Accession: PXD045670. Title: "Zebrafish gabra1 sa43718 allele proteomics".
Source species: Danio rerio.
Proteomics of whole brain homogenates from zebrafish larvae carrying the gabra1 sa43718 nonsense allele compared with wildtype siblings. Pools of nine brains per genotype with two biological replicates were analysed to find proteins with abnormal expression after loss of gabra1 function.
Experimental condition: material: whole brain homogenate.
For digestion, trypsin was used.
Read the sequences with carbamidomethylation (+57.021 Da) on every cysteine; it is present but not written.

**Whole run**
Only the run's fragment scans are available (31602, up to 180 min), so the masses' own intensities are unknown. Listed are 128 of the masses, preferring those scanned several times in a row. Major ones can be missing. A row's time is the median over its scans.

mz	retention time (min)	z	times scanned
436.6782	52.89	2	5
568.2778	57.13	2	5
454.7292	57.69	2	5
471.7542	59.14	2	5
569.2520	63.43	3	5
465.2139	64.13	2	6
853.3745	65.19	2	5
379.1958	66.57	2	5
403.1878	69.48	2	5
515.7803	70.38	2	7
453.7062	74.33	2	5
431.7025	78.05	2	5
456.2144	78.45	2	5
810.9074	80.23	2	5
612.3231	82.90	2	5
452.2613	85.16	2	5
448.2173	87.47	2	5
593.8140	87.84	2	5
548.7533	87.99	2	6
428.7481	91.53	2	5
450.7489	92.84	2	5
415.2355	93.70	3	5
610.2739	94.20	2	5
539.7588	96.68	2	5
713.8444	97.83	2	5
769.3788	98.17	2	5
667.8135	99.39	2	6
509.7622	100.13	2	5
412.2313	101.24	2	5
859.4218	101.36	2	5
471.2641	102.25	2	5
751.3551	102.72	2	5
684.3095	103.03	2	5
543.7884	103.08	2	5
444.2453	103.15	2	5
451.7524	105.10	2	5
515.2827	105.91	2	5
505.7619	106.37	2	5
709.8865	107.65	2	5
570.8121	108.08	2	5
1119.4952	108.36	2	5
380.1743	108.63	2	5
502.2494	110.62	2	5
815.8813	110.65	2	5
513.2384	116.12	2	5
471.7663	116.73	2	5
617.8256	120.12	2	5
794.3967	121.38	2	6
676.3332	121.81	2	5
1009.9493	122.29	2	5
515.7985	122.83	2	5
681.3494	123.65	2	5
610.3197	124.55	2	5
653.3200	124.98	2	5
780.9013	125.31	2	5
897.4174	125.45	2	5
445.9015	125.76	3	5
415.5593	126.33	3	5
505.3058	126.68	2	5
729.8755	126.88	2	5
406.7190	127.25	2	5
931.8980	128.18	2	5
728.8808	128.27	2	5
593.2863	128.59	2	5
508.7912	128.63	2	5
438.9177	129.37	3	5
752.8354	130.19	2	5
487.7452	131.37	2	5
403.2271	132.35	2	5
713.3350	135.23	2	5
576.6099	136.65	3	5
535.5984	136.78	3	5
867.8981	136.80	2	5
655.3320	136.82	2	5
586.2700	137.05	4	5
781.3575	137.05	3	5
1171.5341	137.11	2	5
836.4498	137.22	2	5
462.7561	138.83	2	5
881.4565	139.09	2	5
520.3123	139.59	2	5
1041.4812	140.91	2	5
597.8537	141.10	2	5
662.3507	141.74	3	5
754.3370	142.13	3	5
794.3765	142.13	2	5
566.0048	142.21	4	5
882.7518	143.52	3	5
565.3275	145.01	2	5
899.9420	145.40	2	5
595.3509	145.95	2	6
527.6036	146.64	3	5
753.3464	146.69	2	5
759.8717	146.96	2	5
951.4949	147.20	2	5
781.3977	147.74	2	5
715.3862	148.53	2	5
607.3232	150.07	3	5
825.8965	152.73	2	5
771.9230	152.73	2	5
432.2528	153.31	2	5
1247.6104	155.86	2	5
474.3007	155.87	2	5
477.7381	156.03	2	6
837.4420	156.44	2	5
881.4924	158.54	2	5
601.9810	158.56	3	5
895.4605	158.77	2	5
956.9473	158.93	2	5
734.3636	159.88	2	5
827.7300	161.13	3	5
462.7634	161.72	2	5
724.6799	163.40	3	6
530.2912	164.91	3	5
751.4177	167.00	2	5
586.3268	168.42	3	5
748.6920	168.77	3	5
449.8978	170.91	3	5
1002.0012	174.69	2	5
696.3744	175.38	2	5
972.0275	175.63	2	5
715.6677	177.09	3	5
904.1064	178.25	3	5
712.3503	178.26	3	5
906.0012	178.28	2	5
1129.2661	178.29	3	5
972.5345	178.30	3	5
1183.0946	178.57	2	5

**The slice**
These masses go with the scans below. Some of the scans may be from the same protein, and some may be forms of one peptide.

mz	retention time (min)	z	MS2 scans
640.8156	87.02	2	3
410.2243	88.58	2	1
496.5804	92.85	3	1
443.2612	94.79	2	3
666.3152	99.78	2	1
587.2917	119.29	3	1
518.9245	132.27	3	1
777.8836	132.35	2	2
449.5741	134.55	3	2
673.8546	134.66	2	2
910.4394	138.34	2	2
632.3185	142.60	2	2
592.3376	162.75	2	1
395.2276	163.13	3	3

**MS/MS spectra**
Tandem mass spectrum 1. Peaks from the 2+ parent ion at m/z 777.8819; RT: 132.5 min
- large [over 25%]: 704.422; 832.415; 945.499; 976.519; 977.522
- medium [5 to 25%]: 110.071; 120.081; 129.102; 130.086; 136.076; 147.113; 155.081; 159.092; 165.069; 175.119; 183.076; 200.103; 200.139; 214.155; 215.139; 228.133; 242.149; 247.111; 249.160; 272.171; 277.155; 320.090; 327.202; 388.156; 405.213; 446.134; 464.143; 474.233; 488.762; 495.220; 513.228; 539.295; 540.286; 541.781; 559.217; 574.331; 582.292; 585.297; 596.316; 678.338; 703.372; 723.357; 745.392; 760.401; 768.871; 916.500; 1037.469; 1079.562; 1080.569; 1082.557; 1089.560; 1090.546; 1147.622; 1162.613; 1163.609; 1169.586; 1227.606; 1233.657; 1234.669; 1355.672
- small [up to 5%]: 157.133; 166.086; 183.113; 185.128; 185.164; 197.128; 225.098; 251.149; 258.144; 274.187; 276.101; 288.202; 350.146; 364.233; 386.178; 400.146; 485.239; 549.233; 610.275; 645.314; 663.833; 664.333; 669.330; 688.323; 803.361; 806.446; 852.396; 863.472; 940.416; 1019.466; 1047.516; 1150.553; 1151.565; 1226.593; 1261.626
Potential peptides:
#1 AQWSHLEEASQLR: 90%
Source protein: Spectrin beta chain (sptbn2, F1QXB0)
Annotated peaks:
110.071 imm. H
159.092 imm. W
175.119 y1
183.076 b2-NH3
200.103 b2
288.202 y2
386.178 b3
541.781 y9++
574.331 y5
585.297 y10++
610.275 b5
669.330 y11-H2O++
678.338 y11++
703.372 y6
723.357 b6
768.871 precursor-H2O++
832.415 y7
852.396 b7
945.499 y8
1082.557 y9
1151.565 y10-H2O
1169.586 y10
1355.672 y11

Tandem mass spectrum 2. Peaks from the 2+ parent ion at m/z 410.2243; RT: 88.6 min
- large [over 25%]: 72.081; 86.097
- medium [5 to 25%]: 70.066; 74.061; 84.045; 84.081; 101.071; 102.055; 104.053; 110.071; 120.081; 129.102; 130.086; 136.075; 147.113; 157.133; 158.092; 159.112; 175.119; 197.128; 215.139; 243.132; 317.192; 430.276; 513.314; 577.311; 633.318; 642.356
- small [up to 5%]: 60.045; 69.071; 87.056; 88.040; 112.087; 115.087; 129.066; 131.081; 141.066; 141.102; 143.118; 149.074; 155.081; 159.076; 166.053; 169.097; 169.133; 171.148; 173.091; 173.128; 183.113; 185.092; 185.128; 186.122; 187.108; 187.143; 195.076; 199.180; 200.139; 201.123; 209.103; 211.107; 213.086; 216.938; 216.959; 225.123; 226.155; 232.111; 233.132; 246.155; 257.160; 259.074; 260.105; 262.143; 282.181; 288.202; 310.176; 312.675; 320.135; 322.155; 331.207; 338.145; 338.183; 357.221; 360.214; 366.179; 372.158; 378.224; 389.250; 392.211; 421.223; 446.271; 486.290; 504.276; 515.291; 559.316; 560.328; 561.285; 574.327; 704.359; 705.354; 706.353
Potential peptides:
#1 LEM[Oxidation]LAAR: 99%
Source protein: Spectrin beta chain (sptbn2, F1QXB0)
Annotated peaks:
84.045 imm. E-H2O
86.097 imm. L/I
102.055 imm. E
104.053 imm. M
112.087 imm. R-NH3
158.092 y1-NH3
175.119 y1
215.139 a2
225.123 b2-H2O
243.132 b2
246.155 y2
317.192 y3
372.158 b3-H2O
378.224 precursor-CH4SO++
430.276 y4
513.314 y5-CH4SO
577.311 y5
642.356 y6-CH4SO
706.353 y6

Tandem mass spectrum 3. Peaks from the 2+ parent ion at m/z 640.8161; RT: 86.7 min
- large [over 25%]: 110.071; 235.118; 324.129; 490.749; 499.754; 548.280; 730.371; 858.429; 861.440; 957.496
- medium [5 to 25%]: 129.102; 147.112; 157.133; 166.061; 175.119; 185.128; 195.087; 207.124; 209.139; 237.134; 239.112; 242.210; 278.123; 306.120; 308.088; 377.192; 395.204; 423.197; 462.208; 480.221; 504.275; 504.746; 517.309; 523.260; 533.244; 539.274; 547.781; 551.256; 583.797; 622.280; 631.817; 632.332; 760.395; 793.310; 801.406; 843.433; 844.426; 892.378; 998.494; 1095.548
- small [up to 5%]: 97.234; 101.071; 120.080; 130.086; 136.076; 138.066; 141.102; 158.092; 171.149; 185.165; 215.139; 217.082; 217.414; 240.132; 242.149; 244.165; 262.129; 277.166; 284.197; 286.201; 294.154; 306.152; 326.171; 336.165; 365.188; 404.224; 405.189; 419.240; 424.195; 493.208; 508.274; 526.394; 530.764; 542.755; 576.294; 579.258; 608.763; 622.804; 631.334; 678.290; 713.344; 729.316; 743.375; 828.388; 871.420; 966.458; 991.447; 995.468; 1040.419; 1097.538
Potential peptides:
#1 EGHVGAPEVTER: 99%
Source protein: Spectrin beta chain (sptbn2, F1QXB0)
Annotated peaks:
110.071 imm. H
158.092 y1-NH3
175.119 y1
195.087 internal GH
209.139 internal HV-CO
237.134 internal HV
294.154 internal GHV
306.120 b3-H2O
324.129 b3
326.171 internal PEV
395.204 a4
405.189 b4-H2O
423.197 b4
462.208 b5-H2O
480.221 b5
504.275 y4
523.260 a6
533.244 b6-H2O
547.781 y10++
551.256 b6
576.294 y11++
713.344 y6-NH3
730.371 y6
801.406 y7
858.429 y8
957.496 y9
Likely also present: IAPHTQDLQTR (2+), giving b2 185.128, y3 404.224, b4 419.240, y4 517.309, y5 632.332, y6 760.395, y7 861.440, y8 998.494, y9 1095.548

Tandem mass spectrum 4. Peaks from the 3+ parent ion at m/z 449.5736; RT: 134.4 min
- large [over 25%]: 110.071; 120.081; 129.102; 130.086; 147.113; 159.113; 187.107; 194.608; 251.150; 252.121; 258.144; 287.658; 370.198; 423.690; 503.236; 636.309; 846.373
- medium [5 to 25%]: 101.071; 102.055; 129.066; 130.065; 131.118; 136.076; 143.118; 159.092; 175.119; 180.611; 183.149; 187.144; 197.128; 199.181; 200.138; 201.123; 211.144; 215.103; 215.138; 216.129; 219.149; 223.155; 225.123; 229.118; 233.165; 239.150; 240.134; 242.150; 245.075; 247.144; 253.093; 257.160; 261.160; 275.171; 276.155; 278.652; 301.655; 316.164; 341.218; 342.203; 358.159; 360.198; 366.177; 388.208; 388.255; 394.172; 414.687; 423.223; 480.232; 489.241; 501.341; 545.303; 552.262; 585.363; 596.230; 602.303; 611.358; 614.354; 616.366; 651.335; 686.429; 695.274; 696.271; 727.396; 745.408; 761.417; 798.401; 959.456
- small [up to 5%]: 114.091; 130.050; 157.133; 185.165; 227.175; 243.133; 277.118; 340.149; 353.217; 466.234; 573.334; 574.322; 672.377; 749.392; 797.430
Potential peptides:
#1 HLHDVEDLLQK: 99%
Source protein: Spectrin beta chain (sptbn2, F1QXB0)
Annotated peaks:
101.071 imm. Q
102.055 imm. E
110.071 imm. H
129.102 y1-H2O
130.086 y1-NH3
147.113 y1
194.608 b3++
223.155 a2
251.150 b2
252.121 b4++
257.160 y2-H2O
258.144 y2-NH3
275.171 y2
301.655 b5++
340.149 internal EDL-H2O
342.203 internal DLL
358.159 internal EDL
366.177 b6++
370.198 b3-H2O
388.208 b3
388.255 y3
414.687 b7-H2O++
423.690 b7++
480.232 b8++
501.341 y4
503.236 b4
602.303 b5
616.366 y5
727.396 y6-H2O
745.408 y6
846.373 b7
959.456 b8

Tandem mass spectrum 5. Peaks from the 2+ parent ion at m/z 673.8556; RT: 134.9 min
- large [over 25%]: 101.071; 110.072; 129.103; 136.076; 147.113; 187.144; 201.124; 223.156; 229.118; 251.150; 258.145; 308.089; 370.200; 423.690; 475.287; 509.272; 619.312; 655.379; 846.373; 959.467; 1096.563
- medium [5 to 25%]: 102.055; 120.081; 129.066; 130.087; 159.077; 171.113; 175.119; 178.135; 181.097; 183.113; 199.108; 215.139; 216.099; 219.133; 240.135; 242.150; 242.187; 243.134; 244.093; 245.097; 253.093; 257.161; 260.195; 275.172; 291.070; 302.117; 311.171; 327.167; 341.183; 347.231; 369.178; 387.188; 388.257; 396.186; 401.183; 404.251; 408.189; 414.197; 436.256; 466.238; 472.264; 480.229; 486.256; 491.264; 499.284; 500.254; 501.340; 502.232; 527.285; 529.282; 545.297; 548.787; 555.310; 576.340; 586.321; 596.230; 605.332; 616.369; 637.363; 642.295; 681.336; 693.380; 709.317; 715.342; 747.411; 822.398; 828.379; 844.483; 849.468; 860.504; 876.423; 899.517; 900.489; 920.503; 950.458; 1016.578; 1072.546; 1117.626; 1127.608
Same neutral mass as scan 4, in a different charge state and at about the same time. Recurring here: that scan's b7++, b8, b8++, y1, y2, y3, y4 and y5.
Potential peptides:
#1 HLHDVEDLLQK: 99%
Source protein: Spectrin beta chain (sptbn2, F1QXB0)
Annotated peaks:
101.071 imm. Q
102.055 imm. E
110.072 imm. H
129.103 y1-H2O
130.087 y1-NH3
147.113 y1
223.156 a2
251.150 b2
257.161 y2-H2O
258.145 y2-NH3
275.172 y2
370.200 b3-H2O
388.257 y3
423.690 b7++
480.229 b8++
501.340 y4
548.787 y9++
605.332 y10++
616.369 y5
844.483 y7
846.373 b7
959.467 b8
1072.546 b9
1096.563 y9

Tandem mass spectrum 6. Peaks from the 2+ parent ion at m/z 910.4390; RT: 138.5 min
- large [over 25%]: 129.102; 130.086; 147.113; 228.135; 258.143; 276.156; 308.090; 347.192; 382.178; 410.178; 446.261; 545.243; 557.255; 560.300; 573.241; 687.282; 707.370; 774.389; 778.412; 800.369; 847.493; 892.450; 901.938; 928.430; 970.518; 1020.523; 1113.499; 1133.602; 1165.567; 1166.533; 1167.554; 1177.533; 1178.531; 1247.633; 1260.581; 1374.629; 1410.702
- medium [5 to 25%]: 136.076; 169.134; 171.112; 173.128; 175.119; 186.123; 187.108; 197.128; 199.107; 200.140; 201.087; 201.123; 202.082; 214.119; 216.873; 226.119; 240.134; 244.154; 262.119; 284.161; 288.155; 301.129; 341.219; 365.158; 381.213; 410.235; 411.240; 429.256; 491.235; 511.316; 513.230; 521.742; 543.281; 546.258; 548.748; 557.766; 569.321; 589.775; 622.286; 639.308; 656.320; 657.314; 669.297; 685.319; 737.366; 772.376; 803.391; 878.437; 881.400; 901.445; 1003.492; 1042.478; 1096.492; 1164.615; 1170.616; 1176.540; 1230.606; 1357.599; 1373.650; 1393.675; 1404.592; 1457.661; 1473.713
Potential peptides:
#1 SNAHYNLQNAFNVAEK: 99%
Source protein: Spectrin beta chain (sptbn2, F1QXB0)
Annotated peaks:
129.102 y1-H2O
130.086 y1-NH3
136.076 imm. Y
147.113 y1
171.112 internal VA
186.123 internal NV-CO
200.140 internal NL-CO
201.087 internal AE
202.082 b2
214.119 internal NV
228.135 internal NL
258.143 y2-H2O
262.119 internal FN
276.156 y2
301.129 internal HY
347.192 y3
410.178 b4
446.261 y4
513.230 b9-NH3++
521.742 b9++
543.281 y5-NH3
545.243 a5
548.748 b10-NH3++
557.255 b10++
560.300 y5
573.241 b5
622.286 b11-NH3++
687.282 b6
707.370 y6
772.376 a7
774.389 y13++
778.412 y7
800.369 b7
892.450 y8
901.445 precursor-H2O++
901.938 precursor-NH3++
928.430 b8
1003.492 y9-NH3
1020.523 y9
1042.478 b9
1096.492 b10-NH3
1113.499 b10
1133.602 y10
1230.606 y11-NH3
1247.633 y11
1260.581 b11
1357.599 b12-NH3
1374.629 b12
1393.675 y12-NH3
1410.702 y12
1473.713 b13

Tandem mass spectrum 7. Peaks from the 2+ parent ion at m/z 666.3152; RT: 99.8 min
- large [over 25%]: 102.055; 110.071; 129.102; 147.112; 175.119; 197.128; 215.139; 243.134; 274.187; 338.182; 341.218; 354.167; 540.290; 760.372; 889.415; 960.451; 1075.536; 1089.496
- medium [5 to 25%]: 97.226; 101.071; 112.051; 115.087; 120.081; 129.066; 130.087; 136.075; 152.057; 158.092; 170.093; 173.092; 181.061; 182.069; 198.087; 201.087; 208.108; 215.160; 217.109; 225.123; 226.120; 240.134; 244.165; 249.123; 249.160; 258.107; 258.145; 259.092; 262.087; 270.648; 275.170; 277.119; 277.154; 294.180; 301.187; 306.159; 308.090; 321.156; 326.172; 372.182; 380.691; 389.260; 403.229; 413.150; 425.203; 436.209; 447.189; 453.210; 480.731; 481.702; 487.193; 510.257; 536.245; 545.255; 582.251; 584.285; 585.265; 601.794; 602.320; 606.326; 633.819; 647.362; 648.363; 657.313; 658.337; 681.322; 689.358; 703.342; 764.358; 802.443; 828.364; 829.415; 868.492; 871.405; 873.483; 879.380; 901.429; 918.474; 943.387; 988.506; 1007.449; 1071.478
Potential peptides:
#1 ELEAEGYHEVR: 99%
Source protein: Spectrin beta chain (sptbn2, F1QXB0)
Annotated peaks:
102.055 a1
110.071 imm. H
136.075 imm. Y
158.092 y1-NH3
173.092 internal EA-CO
175.119 y1
201.087 internal EA
215.139 a2
225.123 b2-H2O
243.134 b2
258.107 internal AEG
274.187 y2
354.167 b3-H2O
372.182 b3
380.691 y6++
403.229 y3
425.203 b4-H2O
436.209 y7-H2O++
480.731 y8++
487.193 internal EGYH
536.245 y9-H2O++
540.290 y4
545.255 y9++
601.794 y10++
657.313 precursor-H2O++
703.342 y5
760.372 y6
871.405 y7-H2O
889.415 y7
960.451 y8
1071.478 y9-H2O
1089.496 y9

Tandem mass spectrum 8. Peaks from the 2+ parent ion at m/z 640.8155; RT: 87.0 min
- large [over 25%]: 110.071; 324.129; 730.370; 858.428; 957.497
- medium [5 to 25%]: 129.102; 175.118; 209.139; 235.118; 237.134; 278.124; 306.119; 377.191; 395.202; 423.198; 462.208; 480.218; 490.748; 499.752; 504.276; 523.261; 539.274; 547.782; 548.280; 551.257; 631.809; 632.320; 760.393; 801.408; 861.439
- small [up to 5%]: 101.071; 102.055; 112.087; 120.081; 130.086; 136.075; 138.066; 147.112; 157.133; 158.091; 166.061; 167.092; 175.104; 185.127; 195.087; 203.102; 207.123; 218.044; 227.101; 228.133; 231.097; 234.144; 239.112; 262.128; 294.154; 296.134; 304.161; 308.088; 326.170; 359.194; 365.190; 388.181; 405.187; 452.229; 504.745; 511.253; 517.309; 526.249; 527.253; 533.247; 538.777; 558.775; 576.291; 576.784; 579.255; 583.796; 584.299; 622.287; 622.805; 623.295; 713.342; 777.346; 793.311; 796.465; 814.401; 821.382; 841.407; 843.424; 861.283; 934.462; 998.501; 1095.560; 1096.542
Same precursor as scan 3 and at about the same time. Shared peaks include that scan's y1, y4, y6, y7, y8, y9, y10++ and y11++.
Potential peptides:
#1 EGHVGAPEVTER: 99%
Source protein: Spectrin beta chain (sptbn2, F1QXB0)
Annotated peaks:
102.055 a1
110.071 imm. H
112.087 imm. R-NH3
158.091 y1-NH3
167.092 internal GH-CO
175.118 y1
195.087 internal GH
203.102 internal TE-CO
209.139 internal HV-CO
227.101 internal PE
228.133 internal VGA
231.097 internal TE
237.134 internal HV
294.154 internal GHV
296.134 a3
304.161 y2
306.119 b3-H2O
324.129 b3
326.170 internal PEV
365.190 internal HVGA
388.181 y3-NH3
395.202 a4
405.187 b4-H2O
423.198 b4
462.208 b5-H2O
480.218 b5
504.276 y4
523.261 a6
533.247 b6-H2O
538.777 y10-H2O++
539.274 y10-NH3++
547.782 y10++
551.257 b6
576.291 y11++
631.809 precursor-H2O++
713.342 y6-NH3
730.370 y6
777.346 b8
801.408 y7
841.407 y8-NH3
858.428 y8
957.497 y9
Likely also present: IAPHTQDLQTR (2+), giving b2 185.127, y4 517.309, y6 760.393, y7 861.439, y8 998.501

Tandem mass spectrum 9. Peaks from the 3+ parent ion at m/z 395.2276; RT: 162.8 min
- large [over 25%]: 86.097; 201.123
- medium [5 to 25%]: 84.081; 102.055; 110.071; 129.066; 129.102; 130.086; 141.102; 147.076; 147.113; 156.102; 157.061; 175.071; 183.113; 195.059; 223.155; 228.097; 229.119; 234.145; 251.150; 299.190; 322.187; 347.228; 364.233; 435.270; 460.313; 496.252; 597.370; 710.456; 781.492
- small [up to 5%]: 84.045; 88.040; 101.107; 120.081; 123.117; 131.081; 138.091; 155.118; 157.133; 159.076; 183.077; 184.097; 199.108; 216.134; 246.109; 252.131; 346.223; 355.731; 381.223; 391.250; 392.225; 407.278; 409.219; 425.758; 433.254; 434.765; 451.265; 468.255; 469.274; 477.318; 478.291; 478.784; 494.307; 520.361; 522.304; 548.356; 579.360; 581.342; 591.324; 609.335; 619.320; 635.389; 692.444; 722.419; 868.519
Potential peptides:
#1 DLSSALHLLSK: 99%
Source protein: Spectrin beta chain (sptbn2, F1QXB0)
Annotated peaks:
84.081 imm. K-NH3
86.097 imm. L/I
88.040 a1
101.107 imm. K
110.071 imm. H
129.102 y1-H2O
130.086 y1-NH3
131.081 internal SA-CO
147.076 internal SS-CO
147.113 y1
157.061 internal SS-H2O
159.076 internal SA
175.071 internal SS
201.123 a2
216.134 y2-H2O
223.155 internal LH-CO
228.097 internal SSA-H2O
229.119 b2
234.145 y2
246.109 internal SSA
251.150 internal LH
299.190 y5++
322.187 internal ALH
347.228 y3
355.731 y6++
364.233 internal LHL
391.250 y7++
409.219 internal SALH
425.758 y8-H2O++
434.765 y8++
435.270 internal ALHL
451.265 internal HLLS
460.313 y4
469.274 y9-H2O++
477.318 internal LHLL
579.360 y5-H2O
597.370 y5
692.444 y6-H2O
710.456 y6
781.492 y7
868.519 y8

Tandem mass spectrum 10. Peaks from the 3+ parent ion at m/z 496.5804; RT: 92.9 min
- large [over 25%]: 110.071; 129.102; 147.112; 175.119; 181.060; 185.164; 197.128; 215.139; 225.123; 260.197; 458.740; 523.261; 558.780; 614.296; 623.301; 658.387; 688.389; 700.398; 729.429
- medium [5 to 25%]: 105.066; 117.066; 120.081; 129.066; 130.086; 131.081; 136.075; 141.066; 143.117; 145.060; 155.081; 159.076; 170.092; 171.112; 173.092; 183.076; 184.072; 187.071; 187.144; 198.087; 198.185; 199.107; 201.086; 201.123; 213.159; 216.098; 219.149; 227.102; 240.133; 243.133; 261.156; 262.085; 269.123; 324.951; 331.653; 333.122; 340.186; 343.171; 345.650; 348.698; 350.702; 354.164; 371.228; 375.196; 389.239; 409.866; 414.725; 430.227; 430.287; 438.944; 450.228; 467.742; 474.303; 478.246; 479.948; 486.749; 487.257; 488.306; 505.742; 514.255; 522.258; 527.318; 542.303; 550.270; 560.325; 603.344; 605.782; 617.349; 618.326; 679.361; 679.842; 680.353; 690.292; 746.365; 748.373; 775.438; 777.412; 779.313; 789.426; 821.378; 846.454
Against scan 7, this peptide measures about 156.10 Da heavier. Recurring here: scan 7's b2 and y1. Shifted by that mass, divided by the ion's charge: scan 7's y2 to 430.287 (y3 here), y6++ to 458.740 (y7++ here), y8++ to 558.780 (y9++ here), y9++ to 623.301 (y10++ here), y10++ to 679.842 (y11++ here).
Potential peptides:
#1 ELEAEGYHEVRR: 99%
Source protein: Spectrin beta chain (sptbn2, F1QXB0)
Annotated peaks:
110.071 imm. H
136.075 imm. Y
175.119 y1
215.139 a2
225.123 b2-H2O
243.133 b2
340.186 y5-NH3++
348.698 y5++
354.164 b3-H2O
430.227 y6++
430.287 y3
450.228 y7-NH3++
458.740 y7++
514.255 y8-H2O++
523.261 y8++
542.303 y4-NH3
550.270 y9-NH3++
558.780 y9++
614.296 y10-H2O++
623.301 y10++
679.361 y5-NH3
679.842 y11++
Likely also present: NM[Oxidation]AVAIAER (2+), giving b2 262.085, b3 333.122, y3 375.196, y6 658.387, y7 729.429

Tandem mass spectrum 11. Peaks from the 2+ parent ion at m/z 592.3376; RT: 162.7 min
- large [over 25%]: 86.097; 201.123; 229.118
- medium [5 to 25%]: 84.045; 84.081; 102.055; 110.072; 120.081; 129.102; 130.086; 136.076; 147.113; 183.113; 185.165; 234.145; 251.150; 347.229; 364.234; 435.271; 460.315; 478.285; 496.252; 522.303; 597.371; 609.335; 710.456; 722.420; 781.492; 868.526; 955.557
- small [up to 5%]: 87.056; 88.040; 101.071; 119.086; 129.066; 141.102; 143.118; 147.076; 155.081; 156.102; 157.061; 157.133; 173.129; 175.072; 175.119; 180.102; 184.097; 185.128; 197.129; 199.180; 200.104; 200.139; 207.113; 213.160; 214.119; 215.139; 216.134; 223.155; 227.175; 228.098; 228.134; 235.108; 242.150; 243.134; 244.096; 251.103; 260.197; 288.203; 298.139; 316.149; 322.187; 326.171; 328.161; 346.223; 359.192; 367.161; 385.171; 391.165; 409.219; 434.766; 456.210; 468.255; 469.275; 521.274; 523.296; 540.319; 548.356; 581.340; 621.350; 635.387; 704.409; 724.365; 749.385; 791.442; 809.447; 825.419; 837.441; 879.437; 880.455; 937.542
Same neutral mass as scan 9, at another charge and at about the same time. Recurring here: that scan's y2, y3, y4, y5, y6, y7, y8 and y8++.
Potential peptides:
#1 DLSSALHLLSK: 99%
Source protein: Spectrin beta chain (sptbn2, F1QXB0)
Annotated peaks:
84.081 imm. K-NH3
86.097 imm. L/I
88.040 a1
110.072 imm. H
129.102 y1-H2O
130.086 y1-NH3
147.076 internal SS-CO
147.113 y1
157.061 internal SS-H2O
157.133 internal AL-CO
175.072 internal SS
185.128 internal AL
199.180 internal LL-CO
201.123 a2
216.134 y2-H2O
223.155 internal LH-CO
227.175 internal LL
229.118 b2
234.145 y2
251.150 internal LH
298.139 b3-H2O
316.149 b3
322.187 internal ALH
347.229 y3
359.192 internal LSSA
364.234 internal LHL
385.171 b4-H2O
409.219 internal SALH
434.766 y8++
435.271 internal ALHL
456.210 b5-H2O
460.315 y4
469.275 y9-H2O++
478.285 y9++
597.371 y5
710.456 y6
724.365 b7
781.492 y7
809.447 a8
837.441 b8
868.526 y8
937.542 y9-H2O
955.557 y9

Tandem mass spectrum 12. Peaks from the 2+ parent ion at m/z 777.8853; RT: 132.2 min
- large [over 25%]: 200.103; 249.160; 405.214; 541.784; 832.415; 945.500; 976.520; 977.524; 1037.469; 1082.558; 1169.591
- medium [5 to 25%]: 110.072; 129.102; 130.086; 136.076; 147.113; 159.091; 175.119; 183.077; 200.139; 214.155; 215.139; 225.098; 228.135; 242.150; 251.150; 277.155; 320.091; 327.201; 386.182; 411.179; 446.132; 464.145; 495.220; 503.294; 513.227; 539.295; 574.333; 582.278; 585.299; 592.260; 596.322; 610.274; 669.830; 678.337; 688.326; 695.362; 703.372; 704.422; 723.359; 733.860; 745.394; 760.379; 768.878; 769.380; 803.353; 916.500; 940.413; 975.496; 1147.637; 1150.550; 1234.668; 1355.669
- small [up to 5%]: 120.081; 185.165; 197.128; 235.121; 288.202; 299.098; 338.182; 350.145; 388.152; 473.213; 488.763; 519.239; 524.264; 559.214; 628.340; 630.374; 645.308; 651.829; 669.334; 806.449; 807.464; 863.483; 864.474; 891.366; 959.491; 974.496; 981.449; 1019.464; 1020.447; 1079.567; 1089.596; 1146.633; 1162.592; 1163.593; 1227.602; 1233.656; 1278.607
The same precursor as scan 1 and at about the same time. The peaks in common include that scan's y7, y8, y9, y9++, y10, y10++, y11 and y11++.
Potential peptides:
#1 AQWSHLEEASQLR: 99%
Source protein: Spectrin beta chain (sptbn2, F1QXB0)
Annotated peaks:
110.072 imm. H
159.091 imm. W
175.119 y1
183.077 b2-NH3
200.103 b2
288.202 y2
338.182 internal SHL
386.182 b3
411.179 internal WSH
473.213 b4
503.294 y4
524.264 internal WSHL
541.784 y9++
574.333 y5
582.278 a5
585.299 y10++
592.260 b5-H2O
610.274 b5
669.334 y11-H2O++
669.830 y11-NH3++
678.337 y11++
695.362 a6
703.372 y6
723.359 b6
733.860 y12-NH3++
768.878 precursor-H2O++
769.380 precursor-NH3++
832.415 y7
945.500 y8
981.449 b8
1082.558 y9
1169.591 y10
1355.669 y11

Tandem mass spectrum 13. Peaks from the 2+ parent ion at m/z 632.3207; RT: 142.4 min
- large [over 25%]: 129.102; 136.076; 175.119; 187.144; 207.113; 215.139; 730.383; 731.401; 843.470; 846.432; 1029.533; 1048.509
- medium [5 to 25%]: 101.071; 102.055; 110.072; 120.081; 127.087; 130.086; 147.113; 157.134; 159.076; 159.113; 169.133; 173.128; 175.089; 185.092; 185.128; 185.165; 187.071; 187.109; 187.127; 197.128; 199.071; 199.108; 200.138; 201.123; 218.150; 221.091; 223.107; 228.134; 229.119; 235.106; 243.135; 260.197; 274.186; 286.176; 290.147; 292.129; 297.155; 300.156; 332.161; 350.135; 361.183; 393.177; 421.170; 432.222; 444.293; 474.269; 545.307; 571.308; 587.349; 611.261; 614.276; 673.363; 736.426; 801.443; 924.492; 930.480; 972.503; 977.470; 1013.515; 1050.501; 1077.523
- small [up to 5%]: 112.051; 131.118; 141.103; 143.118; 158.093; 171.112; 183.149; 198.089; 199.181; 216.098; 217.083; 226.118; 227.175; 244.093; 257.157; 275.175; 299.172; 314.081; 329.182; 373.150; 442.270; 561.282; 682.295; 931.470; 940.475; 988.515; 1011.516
Potential peptides:
#1 AYGELGQLAADR: 99%
Source protein: Spectrin beta chain (sptbn2, F1QXB0)
Annotated peaks:
101.071 imm. Q
102.055 imm. E
136.076 imm. Y
158.093 y1-NH3
175.119 y1
207.113 a2
235.106 b2
290.147 y2
292.129 b3
299.172 internal LGQ
300.156 internal GEL
350.135 internal YGE
361.183 y3
393.177 a4
421.170 b4
432.222 y4
545.307 y5
673.363 y6
730.383 y7
843.470 y8
972.503 y9
1011.516 y10-H2O
1029.533 y10
Likely also present: SVM[Oxidation]EDVIAEVR (2+), giving b2 187.109, y2 274.186, y4 474.269, y5 587.349, y7 801.443, y9 1077.523

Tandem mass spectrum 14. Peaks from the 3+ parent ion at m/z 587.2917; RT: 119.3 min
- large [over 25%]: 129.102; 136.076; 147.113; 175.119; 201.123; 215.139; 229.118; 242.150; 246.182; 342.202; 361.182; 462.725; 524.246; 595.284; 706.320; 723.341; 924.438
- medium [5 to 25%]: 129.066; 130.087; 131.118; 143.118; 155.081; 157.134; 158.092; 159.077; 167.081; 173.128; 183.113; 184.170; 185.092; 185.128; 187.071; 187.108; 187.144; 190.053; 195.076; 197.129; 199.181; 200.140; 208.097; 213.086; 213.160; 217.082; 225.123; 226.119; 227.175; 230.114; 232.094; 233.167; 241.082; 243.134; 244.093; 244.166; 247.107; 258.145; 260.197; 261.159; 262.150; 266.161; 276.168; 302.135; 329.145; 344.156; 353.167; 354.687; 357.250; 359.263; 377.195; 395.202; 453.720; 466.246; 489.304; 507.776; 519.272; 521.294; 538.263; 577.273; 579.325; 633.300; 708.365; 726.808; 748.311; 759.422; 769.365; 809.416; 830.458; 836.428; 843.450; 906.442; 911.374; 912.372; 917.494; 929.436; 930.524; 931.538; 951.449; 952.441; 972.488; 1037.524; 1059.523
Potential peptides:
#1 KHEAIETDIQAYGER: 99%
Source protein: Spectrin beta chain (sptbn2, F1QXB0)
Annotated peaks:
136.076 imm. Y
157.134 internal AI-CO
158.092 y1-NH3
159.077 internal GE-CO
175.119 y1
185.128 internal AI
187.071 internal GE
201.123 internal DI-CO
215.139 internal IE-CO
217.082 internal TD
225.123 internal IE-H2O
229.118 internal DI
242.150 internal IQ
243.134 internal IE
266.161 b2
344.156 y3-NH3
353.167 y6-H2O++
354.687 b6++
361.182 y3
377.195 b3-H2O
395.202 b3
453.720 b8-H2O++
462.725 b8++
466.246 b4
519.272 b9++
524.246 y4
577.273 y5-H2O
579.325 b5
595.284 y5
706.320 y6-NH3
708.365 b6
723.341 y6
809.416 b7
836.428 y7
906.442 b8-H2O
924.438 b8
951.449 y8
1037.524 b9

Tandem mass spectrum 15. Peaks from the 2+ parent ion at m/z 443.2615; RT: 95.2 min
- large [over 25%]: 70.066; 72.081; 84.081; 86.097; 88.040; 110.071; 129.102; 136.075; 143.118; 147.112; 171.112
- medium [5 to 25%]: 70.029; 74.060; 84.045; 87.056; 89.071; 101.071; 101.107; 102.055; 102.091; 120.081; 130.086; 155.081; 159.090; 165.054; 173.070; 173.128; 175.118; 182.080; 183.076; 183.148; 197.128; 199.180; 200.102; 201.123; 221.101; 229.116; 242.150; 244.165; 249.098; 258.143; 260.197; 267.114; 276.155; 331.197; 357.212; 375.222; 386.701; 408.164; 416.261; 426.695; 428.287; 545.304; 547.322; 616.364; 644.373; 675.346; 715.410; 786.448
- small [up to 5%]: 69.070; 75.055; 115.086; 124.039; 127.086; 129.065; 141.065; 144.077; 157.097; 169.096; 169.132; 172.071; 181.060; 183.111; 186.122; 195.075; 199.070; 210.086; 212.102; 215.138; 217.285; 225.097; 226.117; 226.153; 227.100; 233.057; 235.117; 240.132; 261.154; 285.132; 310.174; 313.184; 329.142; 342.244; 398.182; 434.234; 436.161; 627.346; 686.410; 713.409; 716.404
Potential peptides:
#1 VAAVEAVAR: 99%
Source protein: Spectrin beta chain (sptbn2, F1QXB0)
Annotated peaks:
72.081 imm. V
84.045 imm. E-H2O
102.055 imm. E
143.118 a2
171.112 b2
175.118 y1
242.150 b3
416.261 y4
545.304 y5
627.346 y6-NH3
644.373 y6
715.410 y7
786.448 y8

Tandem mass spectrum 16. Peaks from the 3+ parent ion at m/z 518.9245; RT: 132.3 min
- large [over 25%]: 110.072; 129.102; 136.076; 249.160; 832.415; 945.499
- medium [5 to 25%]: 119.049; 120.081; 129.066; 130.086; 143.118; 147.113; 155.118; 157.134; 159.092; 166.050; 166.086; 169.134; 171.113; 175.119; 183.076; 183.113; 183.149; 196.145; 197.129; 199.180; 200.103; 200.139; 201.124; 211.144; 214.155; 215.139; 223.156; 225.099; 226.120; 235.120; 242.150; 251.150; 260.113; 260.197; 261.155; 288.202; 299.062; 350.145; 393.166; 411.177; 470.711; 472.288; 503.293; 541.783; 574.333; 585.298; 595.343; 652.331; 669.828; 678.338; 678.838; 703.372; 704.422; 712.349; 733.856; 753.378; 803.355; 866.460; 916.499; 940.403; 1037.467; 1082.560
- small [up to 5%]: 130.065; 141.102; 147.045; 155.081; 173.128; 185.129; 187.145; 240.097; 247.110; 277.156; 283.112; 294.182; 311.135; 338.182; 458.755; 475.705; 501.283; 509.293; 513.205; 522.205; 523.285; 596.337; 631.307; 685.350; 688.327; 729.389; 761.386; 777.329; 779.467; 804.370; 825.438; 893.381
The same neutral mass as scan 1, at another charge and at about the same time. The peaks in common include that scan's y5, y6, y7, y8, y9, y9++, y10++ and y11++.
Potential peptides:
#1 AQWSHLEEASQLR: 90%
Source protein: Spectrin beta chain (sptbn2, F1QXB0)
Annotated peaks:
110.072 imm. H
159.092 imm. W
175.119 y1
183.076 b2-NH3
200.103 b2
288.202 y2
338.182 internal SHL
393.166 internal WSH-H2O
411.177 internal WSH
503.293 y4
541.783 y9++
574.333 y5
585.298 y10++
669.828 y11-NH3++
678.338 y11++
678.838 y11++ M+1
703.372 y6
733.856 y12-NH3++
832.415 y7
945.499 y8
1082.560 y9

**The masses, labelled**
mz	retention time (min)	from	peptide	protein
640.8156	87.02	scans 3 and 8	EGHVGAPEVTER	sptbn2
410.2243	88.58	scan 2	LEM[Oxidation]LAAR	sptbn2
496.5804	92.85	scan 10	ELEAEGYHEVRR	sptbn2
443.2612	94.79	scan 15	VAAVEAVAR	sptbn2
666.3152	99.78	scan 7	ELEAEGYHEVR	sptbn2
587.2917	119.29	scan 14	KHEAIETDIQAYGER	sptbn2
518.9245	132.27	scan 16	AQWSHLEEASQLR	sptbn2
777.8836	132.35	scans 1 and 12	AQWSHLEEASQLR	sptbn2
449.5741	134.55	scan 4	HLHDVEDLLQK	sptbn2
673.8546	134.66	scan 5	HLHDVEDLLQK	sptbn2
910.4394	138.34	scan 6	SNAHYNLQNAFNVAEK	sptbn2
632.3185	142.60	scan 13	AYGELGQLAADR	sptbn2
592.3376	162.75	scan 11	DLSSALHLLSK	sptbn2
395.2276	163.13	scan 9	DLSSALHLLSK	sptbn2

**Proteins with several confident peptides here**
- Scans 1, 2, 3, 4, 5, 6, 7, 8, 9, 10, 11, 12, 13, 14, 15 and 16: 11 peptides of Spectrin beta chain (sptbn2, F1QXB0). These scans cover residues 267-282, 459-465, 502-537, 598-608, 658-669, 708-718, 746-757 and 763-775 of its 2391 residues.